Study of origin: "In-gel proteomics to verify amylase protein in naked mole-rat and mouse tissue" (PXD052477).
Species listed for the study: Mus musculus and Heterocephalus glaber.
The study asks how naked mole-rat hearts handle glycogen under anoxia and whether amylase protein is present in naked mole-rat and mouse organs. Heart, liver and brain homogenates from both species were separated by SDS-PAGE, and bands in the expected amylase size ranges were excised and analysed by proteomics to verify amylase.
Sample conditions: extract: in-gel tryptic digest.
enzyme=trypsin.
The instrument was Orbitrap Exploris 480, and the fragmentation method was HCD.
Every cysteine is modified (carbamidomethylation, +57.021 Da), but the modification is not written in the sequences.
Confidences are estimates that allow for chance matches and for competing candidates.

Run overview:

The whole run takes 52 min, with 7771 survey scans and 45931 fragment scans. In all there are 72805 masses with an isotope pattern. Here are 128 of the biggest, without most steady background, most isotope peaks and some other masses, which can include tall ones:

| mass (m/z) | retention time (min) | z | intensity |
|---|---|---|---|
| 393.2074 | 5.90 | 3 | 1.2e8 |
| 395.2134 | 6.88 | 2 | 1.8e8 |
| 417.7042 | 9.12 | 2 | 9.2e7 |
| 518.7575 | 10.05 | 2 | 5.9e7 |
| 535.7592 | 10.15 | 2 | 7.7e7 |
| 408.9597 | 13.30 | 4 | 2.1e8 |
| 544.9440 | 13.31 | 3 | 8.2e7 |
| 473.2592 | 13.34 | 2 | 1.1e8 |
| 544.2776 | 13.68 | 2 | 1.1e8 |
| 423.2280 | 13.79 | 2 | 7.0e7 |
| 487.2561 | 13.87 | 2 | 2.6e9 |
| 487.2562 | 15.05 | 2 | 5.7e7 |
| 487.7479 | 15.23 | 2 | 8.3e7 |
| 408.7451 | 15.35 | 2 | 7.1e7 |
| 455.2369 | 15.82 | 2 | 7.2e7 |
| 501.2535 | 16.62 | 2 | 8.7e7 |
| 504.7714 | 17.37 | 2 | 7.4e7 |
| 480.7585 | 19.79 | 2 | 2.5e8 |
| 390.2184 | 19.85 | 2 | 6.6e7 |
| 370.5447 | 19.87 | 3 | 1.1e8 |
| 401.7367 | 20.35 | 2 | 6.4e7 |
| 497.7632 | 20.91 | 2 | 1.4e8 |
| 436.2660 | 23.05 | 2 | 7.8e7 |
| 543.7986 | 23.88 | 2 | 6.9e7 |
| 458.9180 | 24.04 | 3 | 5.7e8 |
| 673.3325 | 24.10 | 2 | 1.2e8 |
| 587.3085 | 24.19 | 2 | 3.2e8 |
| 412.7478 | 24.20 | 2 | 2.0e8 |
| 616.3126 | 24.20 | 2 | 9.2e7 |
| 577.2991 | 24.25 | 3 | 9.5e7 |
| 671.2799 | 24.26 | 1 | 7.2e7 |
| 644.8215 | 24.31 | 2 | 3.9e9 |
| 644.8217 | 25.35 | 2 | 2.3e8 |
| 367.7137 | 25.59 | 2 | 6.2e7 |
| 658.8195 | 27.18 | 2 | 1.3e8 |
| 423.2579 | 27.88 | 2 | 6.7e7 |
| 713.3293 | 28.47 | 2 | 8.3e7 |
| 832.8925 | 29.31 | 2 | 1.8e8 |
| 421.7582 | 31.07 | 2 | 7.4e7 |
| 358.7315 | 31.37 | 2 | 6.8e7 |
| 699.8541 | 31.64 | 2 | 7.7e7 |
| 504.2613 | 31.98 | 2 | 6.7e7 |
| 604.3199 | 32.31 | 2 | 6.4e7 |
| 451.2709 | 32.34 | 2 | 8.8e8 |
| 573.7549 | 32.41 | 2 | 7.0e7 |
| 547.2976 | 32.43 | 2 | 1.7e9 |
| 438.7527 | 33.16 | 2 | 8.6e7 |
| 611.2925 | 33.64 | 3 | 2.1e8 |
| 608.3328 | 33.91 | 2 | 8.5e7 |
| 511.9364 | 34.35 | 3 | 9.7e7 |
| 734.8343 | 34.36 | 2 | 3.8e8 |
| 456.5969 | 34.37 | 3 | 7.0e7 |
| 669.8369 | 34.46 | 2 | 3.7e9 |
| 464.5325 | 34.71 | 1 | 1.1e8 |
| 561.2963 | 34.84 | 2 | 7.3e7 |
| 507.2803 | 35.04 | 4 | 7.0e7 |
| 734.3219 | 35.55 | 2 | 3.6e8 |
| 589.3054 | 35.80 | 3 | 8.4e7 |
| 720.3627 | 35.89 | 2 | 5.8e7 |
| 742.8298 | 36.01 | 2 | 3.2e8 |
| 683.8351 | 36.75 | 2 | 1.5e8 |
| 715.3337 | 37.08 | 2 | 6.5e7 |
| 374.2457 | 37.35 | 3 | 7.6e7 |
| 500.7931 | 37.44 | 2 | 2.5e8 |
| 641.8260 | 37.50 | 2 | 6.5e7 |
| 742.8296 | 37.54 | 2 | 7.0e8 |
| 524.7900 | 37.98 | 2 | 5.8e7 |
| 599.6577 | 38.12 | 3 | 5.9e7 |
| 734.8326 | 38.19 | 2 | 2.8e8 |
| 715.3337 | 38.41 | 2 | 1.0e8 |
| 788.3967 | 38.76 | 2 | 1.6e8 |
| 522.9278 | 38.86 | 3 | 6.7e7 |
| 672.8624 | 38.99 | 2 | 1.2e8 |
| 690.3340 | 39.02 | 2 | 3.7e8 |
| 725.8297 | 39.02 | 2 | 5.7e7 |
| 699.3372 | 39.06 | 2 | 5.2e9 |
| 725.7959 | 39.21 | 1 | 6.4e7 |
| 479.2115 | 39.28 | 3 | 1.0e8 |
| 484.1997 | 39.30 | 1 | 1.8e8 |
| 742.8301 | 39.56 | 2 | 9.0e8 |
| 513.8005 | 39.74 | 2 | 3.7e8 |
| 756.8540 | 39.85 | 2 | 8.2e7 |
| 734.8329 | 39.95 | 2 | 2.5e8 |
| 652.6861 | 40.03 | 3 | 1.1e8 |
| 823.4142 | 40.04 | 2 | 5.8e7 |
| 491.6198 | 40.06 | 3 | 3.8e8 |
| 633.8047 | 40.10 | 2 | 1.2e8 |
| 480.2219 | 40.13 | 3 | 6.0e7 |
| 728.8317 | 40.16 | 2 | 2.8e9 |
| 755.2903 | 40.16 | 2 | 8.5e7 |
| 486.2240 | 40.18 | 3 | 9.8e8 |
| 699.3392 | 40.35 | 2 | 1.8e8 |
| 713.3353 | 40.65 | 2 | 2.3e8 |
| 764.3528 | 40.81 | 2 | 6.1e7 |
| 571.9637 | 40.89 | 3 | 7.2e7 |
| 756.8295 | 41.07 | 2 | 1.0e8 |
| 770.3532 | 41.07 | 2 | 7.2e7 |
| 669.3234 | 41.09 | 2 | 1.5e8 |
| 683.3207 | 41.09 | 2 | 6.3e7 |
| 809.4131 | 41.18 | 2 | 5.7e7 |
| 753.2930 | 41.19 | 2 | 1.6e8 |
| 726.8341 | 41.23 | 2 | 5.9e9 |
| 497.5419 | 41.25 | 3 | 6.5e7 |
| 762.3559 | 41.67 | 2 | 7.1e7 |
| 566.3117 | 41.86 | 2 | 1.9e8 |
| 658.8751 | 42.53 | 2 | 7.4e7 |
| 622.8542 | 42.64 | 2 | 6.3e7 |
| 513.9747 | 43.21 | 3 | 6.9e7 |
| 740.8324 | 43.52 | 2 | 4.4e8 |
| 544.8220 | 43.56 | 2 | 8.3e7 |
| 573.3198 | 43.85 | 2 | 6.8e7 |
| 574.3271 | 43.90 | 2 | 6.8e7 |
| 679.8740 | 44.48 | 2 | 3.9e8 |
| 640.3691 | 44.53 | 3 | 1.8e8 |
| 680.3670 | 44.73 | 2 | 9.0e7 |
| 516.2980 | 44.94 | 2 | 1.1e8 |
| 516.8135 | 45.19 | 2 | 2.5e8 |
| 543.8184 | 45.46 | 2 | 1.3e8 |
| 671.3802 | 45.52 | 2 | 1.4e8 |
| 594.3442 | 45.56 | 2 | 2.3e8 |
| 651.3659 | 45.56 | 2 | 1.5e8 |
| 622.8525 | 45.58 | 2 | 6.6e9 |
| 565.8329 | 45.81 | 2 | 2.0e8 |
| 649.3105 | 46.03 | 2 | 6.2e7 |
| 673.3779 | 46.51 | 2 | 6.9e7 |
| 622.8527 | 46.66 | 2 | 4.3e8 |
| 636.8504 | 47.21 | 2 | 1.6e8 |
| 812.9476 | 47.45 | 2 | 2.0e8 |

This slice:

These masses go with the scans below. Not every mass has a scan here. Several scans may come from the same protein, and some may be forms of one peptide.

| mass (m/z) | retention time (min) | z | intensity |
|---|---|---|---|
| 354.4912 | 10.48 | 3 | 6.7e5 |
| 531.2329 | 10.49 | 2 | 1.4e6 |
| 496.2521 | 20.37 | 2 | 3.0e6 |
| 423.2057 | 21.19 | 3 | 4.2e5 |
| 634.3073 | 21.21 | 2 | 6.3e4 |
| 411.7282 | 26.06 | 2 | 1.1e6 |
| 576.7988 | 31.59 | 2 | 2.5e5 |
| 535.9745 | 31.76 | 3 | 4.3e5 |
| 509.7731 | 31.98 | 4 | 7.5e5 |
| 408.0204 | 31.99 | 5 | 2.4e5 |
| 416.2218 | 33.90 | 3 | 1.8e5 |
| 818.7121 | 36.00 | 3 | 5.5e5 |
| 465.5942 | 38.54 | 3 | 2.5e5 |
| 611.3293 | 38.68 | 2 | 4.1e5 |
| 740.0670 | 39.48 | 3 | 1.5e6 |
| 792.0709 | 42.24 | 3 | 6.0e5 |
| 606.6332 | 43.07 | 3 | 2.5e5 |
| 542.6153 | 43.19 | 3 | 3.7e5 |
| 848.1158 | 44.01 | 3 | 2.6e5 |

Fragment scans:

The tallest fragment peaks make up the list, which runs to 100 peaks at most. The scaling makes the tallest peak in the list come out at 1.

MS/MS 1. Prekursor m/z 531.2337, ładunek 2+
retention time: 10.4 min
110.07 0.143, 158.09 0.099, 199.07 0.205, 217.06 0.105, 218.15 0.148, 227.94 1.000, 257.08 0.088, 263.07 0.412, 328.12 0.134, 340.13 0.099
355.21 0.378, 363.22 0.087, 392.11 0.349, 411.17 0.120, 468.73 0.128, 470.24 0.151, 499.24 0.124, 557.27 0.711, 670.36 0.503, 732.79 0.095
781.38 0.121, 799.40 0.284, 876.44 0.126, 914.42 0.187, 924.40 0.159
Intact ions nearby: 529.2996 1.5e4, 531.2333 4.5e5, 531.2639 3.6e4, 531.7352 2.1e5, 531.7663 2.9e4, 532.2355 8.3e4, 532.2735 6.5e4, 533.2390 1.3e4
Peak assignments: 218.15 -> y2, 355.21 -> y3, 470.24 -> y4, 557.27 -> y5, 670.36 -> y6, 799.40 -> y7, 914.42 -> y8, 263.07 -> b2, 392.11 -> b3, 781.38 -> y7-H2O, 199.07 -> b2-CH4SO, 328.12 -> b3-CH4SO, 499.24 -> prec-CH4SO^2, 411.17 -> int(SDHA), 110.07 -> imm(H)
Candidate: M[Oxidation]DEISDHAK [0.99]

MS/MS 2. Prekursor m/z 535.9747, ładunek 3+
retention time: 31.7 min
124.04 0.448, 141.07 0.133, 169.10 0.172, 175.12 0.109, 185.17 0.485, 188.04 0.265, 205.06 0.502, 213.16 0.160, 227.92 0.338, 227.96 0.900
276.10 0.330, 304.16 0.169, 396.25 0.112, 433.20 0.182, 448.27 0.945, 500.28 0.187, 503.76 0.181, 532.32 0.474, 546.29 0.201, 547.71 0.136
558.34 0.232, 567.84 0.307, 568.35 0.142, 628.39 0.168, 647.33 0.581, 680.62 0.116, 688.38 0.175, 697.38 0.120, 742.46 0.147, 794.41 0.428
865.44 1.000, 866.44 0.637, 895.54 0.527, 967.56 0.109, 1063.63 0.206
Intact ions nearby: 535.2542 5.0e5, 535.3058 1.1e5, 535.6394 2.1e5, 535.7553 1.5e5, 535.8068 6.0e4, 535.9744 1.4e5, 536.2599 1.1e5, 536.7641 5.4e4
Peak assignments: 175.12 -> y1, 500.28 -> y4, 628.39 -> y5, 895.54 -> y8, 448.27 -> y8^2, 1063.63 -> y10, 532.32 -> y10^2, 567.84 -> y11^2, 213.16 -> b2, 185.17 -> a2
Candidate: VIEEAPAPGIKPEVR selected as M+1 [0.99]

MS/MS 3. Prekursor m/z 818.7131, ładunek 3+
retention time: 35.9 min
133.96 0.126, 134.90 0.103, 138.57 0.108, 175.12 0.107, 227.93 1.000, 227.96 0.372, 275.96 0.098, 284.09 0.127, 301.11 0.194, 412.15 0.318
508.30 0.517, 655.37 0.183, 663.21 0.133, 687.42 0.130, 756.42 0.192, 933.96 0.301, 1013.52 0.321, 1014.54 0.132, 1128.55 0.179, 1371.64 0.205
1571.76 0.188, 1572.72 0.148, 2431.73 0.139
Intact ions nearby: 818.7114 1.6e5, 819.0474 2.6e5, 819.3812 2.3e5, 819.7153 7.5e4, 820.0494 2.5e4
Peak assignments: 175.12 -> y1, 508.30 -> y4, 655.37 -> y5, 756.42 -> y6, 1013.52 -> y9, 1128.55 -> y10, 1371.64 -> y13, 933.96 -> y18^2, 284.09 -> b3-H2O, 412.15 -> b4-H2O, 301.11 -> int(GDQ)
Candidate: EGDQASPVVAEGGEDGEATFPVHR [0.90]

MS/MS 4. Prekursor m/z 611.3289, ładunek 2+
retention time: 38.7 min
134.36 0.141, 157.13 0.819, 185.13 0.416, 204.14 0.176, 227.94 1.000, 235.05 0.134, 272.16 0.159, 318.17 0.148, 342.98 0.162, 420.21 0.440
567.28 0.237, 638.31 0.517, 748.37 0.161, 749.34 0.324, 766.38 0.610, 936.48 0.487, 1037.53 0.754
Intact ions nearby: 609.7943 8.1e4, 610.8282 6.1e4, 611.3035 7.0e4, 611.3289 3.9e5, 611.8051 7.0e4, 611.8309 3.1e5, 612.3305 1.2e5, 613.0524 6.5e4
Peak assignments: 204.14 -> y2, 420.21 -> y4, 567.28 -> y5, 638.31 -> y6, 766.38 -> y7, 936.48 -> y9, 1037.53 -> y10, 185.13 -> b2, 749.34 -> y7-NH3, 157.13 -> a2, 272.16 -> int(ITG)
Candidate: AITGIQAFSEGK [0.99]

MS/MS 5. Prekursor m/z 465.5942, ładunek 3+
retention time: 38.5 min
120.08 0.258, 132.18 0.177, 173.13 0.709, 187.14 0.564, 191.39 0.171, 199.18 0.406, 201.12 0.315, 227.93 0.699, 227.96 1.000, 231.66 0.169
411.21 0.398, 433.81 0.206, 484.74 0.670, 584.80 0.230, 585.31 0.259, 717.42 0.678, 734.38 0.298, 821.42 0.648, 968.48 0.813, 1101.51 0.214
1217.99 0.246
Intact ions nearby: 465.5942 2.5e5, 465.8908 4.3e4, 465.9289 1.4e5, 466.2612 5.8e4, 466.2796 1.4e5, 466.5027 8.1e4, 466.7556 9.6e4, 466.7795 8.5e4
Peak assignments: 734.38 -> y7, 821.42 -> y8, 411.21 -> y8^2, 968.48 -> y9, 484.74 -> y9^2, 584.80 -> y11^2, 199.18 -> a2, 173.13 -> int(IS-CO), 201.12 -> int(IS), 120.08 -> imm(F), 585.31 -> y11^2 13C
Candidate: IISIFSGTEKGSR [0.90]

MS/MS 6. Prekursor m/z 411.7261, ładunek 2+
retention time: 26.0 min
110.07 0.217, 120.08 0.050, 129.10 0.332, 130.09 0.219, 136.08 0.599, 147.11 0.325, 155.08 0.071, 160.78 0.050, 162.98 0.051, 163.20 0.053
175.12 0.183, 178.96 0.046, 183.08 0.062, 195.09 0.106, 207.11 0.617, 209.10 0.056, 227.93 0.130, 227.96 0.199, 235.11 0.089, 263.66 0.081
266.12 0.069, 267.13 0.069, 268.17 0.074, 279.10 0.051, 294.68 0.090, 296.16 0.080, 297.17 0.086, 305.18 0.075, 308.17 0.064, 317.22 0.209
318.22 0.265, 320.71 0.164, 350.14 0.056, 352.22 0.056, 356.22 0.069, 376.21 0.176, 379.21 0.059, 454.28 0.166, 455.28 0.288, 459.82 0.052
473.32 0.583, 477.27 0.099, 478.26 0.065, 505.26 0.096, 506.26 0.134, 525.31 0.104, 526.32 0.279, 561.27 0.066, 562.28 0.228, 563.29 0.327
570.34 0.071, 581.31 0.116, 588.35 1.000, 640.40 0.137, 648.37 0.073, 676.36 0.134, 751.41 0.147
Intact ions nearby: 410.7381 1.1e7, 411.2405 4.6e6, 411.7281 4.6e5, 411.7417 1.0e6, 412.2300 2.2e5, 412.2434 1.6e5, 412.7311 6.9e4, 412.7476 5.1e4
Peak assignments: none
Candidate: no confident match

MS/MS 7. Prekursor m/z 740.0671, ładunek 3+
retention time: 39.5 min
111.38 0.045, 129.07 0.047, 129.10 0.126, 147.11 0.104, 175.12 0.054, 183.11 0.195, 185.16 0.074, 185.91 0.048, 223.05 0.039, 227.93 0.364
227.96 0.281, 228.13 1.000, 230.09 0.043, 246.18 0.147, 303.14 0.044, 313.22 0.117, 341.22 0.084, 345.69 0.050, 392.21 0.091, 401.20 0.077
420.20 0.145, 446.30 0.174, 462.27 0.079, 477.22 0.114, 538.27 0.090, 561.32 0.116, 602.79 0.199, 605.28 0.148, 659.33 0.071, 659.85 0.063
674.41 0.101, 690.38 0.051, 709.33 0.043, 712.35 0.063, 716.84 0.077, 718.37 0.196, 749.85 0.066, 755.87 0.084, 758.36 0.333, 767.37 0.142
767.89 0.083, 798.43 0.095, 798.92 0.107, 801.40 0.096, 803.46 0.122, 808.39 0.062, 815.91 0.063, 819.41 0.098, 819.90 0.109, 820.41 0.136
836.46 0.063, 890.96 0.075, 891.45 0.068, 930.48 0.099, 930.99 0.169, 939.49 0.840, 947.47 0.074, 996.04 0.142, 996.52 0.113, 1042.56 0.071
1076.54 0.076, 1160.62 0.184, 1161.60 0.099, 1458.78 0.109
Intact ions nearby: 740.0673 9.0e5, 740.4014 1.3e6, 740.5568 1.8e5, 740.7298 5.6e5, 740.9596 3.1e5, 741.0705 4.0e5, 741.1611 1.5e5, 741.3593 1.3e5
Peak assignments: 147.11 -> y1, 246.18 -> y2, 446.30 -> y4, 561.32 -> y5, 674.41 -> y6, 803.46 -> y7, 1160.62 -> y10, 1458.78 -> y13, 798.43 -> y14^2, 890.96 -> y16^2, 939.49 -> y17^2, 996.04 -> y18^2, 129.07 -> b2, 228.13 -> b3, 341.22 -> b4, 129.10 -> y1-H2O, 1042.56 -> y9-NH3, 930.48 -> y17-H2O^2, 313.22 -> a4, 420.20 -> int(PGQH), 477.22 -> int(PGQHG), 605.28 -> int(PGQHGQ), 798.92 -> y14^2 13C
Candidate: GAVIPGQHGQITQQELDTVVK [0.99]

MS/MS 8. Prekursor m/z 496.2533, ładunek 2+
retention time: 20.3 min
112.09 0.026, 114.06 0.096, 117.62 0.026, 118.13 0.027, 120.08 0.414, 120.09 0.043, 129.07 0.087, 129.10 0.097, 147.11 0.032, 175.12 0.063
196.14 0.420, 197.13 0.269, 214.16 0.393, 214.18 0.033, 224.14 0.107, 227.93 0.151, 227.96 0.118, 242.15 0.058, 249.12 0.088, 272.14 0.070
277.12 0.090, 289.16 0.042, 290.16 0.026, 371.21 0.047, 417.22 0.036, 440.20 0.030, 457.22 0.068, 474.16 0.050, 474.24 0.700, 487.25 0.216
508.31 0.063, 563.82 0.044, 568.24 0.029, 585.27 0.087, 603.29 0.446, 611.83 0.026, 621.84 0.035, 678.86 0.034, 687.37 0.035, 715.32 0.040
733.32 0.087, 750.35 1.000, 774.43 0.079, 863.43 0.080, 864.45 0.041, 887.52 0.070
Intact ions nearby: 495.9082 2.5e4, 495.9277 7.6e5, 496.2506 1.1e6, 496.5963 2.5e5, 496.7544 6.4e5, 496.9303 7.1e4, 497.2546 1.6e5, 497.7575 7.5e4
Peak assignments: 175.12 -> y1, 289.16 -> y2, 417.22 -> y3, 474.24 -> y4, 603.29 -> y5, 750.35 -> y6, 863.43 -> y7, 242.15 -> b2, 272.14 -> y2-NH3, 457.22 -> y4-NH3, 585.27 -> y5-H2O, 733.32 -> y6-NH3, 224.14 -> b2-H2O, 371.21 -> b3-H2O, 214.16 -> a2, 487.25 -> prec-H2O^2, 249.12 -> int(FE-CO), 277.12 -> int(FE), 112.09 -> imm(R-NH3), 120.08 -> imm(F)
Candidate: QIFEGQNR [0.99]

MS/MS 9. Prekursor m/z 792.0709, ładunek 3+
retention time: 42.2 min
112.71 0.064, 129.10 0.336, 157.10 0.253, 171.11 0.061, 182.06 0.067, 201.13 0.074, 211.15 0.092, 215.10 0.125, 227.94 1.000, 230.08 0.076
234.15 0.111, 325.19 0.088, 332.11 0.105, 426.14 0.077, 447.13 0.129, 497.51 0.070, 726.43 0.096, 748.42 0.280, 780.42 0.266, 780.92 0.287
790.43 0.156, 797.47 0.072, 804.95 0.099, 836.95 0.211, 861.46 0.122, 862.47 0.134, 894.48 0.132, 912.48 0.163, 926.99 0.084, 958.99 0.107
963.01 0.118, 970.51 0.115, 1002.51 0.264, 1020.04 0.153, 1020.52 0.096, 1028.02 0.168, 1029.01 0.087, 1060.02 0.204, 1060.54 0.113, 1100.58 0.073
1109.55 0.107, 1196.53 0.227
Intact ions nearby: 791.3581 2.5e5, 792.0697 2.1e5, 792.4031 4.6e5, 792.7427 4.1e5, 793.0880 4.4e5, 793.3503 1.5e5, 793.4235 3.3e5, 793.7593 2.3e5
Peak assignments: 234.15 -> y2, 780.42 -> y13^2, 836.95 -> y14^2, 958.99 -> y16^2, 1002.51 -> y17^2, 1060.02 -> y18^2, 1109.55 -> y19^2, 157.10 -> b2, 748.42 -> y13-CH4SO^2, 926.99 -> y16-CH4SO^2, 970.51 -> y17-CH4SO^2, 1028.02 -> y18-CH4SO^2, 129.10 -> a2, 325.19 -> int(PLN), 332.11 -> int(DSE), 780.92 -> y13^2 13C
Candidate: GVVDSEDLPLNISREM[Oxidation]LQQSK [0.90]

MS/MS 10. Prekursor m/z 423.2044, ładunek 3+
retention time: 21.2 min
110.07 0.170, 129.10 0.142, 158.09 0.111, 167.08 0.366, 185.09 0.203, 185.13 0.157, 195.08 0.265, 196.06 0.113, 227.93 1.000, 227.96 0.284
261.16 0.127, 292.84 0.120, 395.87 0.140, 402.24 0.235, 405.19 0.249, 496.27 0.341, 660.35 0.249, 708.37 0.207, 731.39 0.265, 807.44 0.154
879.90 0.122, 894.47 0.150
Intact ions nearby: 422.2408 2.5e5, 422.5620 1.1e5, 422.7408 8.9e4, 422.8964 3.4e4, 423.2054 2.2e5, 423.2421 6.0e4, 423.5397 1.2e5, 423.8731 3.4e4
Peak assignments: 261.16 -> y2, 708.37 -> y6, 807.44 -> y7, 894.47 -> y8, 496.27 -> y9^2, 129.10 -> y1-H2O
Candidate: EM[Oxidation]PSVFGKDNK [0.99]

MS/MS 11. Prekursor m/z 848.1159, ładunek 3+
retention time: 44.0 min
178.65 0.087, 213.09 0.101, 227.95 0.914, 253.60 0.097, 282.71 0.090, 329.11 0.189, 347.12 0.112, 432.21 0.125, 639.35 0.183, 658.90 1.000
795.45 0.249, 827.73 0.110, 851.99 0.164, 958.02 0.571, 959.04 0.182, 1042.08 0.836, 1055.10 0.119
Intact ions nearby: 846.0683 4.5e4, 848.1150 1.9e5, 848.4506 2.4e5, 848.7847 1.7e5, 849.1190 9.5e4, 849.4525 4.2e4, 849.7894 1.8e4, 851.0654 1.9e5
Peak assignments: 658.90 -> y13^2, 795.45 -> y16^2, 851.99 -> y17^2, 958.02 -> y19^2, 1042.08 -> y21^2, 347.12 -> b4, 329.11 -> b4-H2O, 213.09 -> int(PD)
Candidate: SDGSLPAPDLSADPAGPRPVPGSLLR [0.60]

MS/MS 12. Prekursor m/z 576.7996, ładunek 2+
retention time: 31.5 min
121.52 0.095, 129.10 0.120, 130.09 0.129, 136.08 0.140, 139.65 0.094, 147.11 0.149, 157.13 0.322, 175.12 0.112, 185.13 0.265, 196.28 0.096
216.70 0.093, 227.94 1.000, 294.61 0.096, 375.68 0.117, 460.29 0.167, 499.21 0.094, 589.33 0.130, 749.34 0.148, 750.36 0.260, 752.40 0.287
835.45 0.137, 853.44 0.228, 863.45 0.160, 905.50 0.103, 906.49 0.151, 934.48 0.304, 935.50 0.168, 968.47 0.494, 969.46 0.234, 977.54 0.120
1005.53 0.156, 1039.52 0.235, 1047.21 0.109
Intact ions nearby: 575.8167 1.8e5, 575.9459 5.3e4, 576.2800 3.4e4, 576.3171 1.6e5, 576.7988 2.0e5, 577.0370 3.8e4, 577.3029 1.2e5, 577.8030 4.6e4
Peak assignments: 175.12 -> y1, 460.29 -> y4, 589.33 -> y5, 752.40 -> y6, 853.44 -> y7, 968.47 -> y8, 185.13 -> b2, 157.13 -> a2, 136.08 -> imm(Y)
Candidate: LADTYETLAR [0.99]

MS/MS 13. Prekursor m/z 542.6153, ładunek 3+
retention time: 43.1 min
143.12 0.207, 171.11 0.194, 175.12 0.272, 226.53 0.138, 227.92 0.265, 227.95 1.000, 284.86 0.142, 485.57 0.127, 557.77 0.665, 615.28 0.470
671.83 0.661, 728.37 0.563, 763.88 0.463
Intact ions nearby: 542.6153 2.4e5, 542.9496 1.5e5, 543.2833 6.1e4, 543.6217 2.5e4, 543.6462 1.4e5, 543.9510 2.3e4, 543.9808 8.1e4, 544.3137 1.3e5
Peak assignments: 175.12 -> y1, 557.77 -> y9^2, 615.28 -> y10^2, 671.83 -> y11^2, 728.37 -> y12^2, 763.88 -> y13^2, 171.11 -> b2, 143.12 -> a2
Candidate: VALLDFGATREYDR [0.90]

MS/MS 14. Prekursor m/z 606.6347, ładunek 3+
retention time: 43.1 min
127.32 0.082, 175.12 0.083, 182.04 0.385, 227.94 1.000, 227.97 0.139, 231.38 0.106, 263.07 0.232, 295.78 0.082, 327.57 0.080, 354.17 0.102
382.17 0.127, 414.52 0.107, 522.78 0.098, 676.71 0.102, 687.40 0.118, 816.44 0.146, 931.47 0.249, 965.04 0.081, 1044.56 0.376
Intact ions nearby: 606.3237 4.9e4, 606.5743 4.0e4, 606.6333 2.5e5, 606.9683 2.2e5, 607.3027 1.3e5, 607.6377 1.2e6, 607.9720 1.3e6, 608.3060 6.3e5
Peak assignments: 175.12 -> y1, 687.40 -> y5, 816.44 -> y6, 931.47 -> y7, 1044.56 -> y8, 522.78 -> y8^2, 263.07 -> b2
Candidate: DM[Oxidation]LGGNGILDEYHVIR [0.90]

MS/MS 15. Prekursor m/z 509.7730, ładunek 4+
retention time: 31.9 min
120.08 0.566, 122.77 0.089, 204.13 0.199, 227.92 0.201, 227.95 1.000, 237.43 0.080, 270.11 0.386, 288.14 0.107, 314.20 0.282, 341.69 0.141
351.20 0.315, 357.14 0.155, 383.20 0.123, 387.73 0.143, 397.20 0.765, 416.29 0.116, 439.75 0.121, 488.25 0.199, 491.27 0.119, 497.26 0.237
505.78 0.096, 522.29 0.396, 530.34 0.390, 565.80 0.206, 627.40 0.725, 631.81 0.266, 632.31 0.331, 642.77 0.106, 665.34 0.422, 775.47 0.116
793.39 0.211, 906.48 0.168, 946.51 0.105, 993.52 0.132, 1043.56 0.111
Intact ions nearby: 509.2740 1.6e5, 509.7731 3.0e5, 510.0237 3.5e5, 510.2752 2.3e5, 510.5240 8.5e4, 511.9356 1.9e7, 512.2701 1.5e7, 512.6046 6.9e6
Peak assignments: 416.29 -> y3, 530.34 -> y4, 627.40 -> y5, 314.20 -> y5^2, 387.73 -> y6^2, 946.51 -> y8, 1043.56 -> y9, 522.29 -> y9^2, 565.80 -> y10^2, 665.34 -> b5, 793.39 -> b6, 397.20 -> b6^2, 906.48 -> b7, 993.52 -> b8, 497.26 -> b8^2, 383.20 -> b10^3, 631.81 -> b11^2, 488.25 -> b8-H2O^2, 270.11 -> int(PGD), 357.14 -> int(SPGD), 120.08 -> imm(F), 632.31 -> b11^2 13C
Candidate: IEREHQISPGDFPNLKR [0.99]

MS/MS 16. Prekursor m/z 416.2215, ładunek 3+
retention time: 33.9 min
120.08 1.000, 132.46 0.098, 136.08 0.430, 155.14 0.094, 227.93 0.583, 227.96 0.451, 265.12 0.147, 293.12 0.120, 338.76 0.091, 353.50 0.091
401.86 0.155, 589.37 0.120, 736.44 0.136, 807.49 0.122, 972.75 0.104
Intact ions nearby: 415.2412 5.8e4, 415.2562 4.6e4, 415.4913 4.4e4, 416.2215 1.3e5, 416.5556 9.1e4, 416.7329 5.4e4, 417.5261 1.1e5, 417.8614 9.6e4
Peak assignments: 589.37 -> y5, 736.44 -> y6, 807.49 -> y7, 120.08 -> imm(F), 136.08 -> imm(Y)
Candidate: FYEAFSKNLK [0.90]

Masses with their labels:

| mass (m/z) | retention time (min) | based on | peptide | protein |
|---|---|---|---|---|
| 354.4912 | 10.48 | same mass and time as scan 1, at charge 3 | M[Oxidation]DEISDHAK | Eif5 |
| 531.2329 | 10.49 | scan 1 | M[Oxidation]DEISDHAK | Eif5 |
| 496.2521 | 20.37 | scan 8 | QIFEGQNR | LMAN1 |
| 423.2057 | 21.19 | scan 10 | EM[Oxidation]PSVFGKDNK | Ehd3 |
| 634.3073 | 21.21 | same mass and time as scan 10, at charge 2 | EM[Oxidation]PSVFGKDNK | Ehd3 |
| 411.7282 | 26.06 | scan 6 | not assigned | - |
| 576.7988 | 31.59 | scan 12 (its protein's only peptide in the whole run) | LADTYETLAR | GGT1 (rests on one peptide) |
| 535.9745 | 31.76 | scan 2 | VIEEAPAPGIKPEVR selected as M+1 | Mccc1 |
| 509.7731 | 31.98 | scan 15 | IEREHQISPGDFPNLKR | Ehd3 |
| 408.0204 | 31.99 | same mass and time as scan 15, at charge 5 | IEREHQISPGDFPNLKR | Ehd3 |
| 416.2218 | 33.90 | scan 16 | FYEAFSKNLK | Hsp90ab1 |
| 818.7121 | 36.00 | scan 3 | EGDQASPVVAEGGEDGEATFPVHR | A1bg |
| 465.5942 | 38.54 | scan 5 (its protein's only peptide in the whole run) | IISIFSGTEKGSR | Pak2 (rests on one peptide) |
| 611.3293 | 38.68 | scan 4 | AITGIQAFSEGK | Glutaryl-CoA dehydrogenase, mitochondrial (G5BYW3) |
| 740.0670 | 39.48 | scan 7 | GAVIPGQHGQITQQELDTVVK | LMAN1 |
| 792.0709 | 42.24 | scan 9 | GVVDSEDLPLNISREM[Oxidation]LQQSK | Hsp90ab1 (or a close relative) |
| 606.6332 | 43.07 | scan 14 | DM[Oxidation]LGGNGILDEYHVIR | Glutaryl-CoA dehydrogenase, mitochondrial (G5BYW3) |
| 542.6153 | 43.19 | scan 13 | VALLDFGATREYDR | Coq8a |
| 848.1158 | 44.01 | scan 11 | SDGSLPAPDLSADPAGPRPVPGSLLR (uncertain) | A1bg, if the peptide is right |

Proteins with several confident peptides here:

- Scans 4 and 14: 2 peptides of Glutaryl-CoA dehydrogenase, mitochondrial (GW7_16083, G5BYW3, Heterocephalus glaber). These scans cover residues 388-403 and 428-439 of its 439 residues.
- Scans 7 and 8: 2 peptides of Protein ERGIC-53 (LMAN1, A0A0P6JIH3, Heterocephalus glaber). These scans cover residues 341-348 and 382-402 of its 518 residues.
- Scans 9 and 16: 2 peptides of Heat shock protein HSP 90-beta (Hsp90ab1, P11499, Mus musculus). These scans cover residues 379-399 and 429-438 of its 724 residues. 1 of the peptides could also come from a close relative.
- Scans 10 and 15: 2 peptides of EH domain-containing protein 3 (Ehd3, G5B8M4, Heterocephalus glaber). These scans cover residues 317-327 and 342-358 of its 535 residues.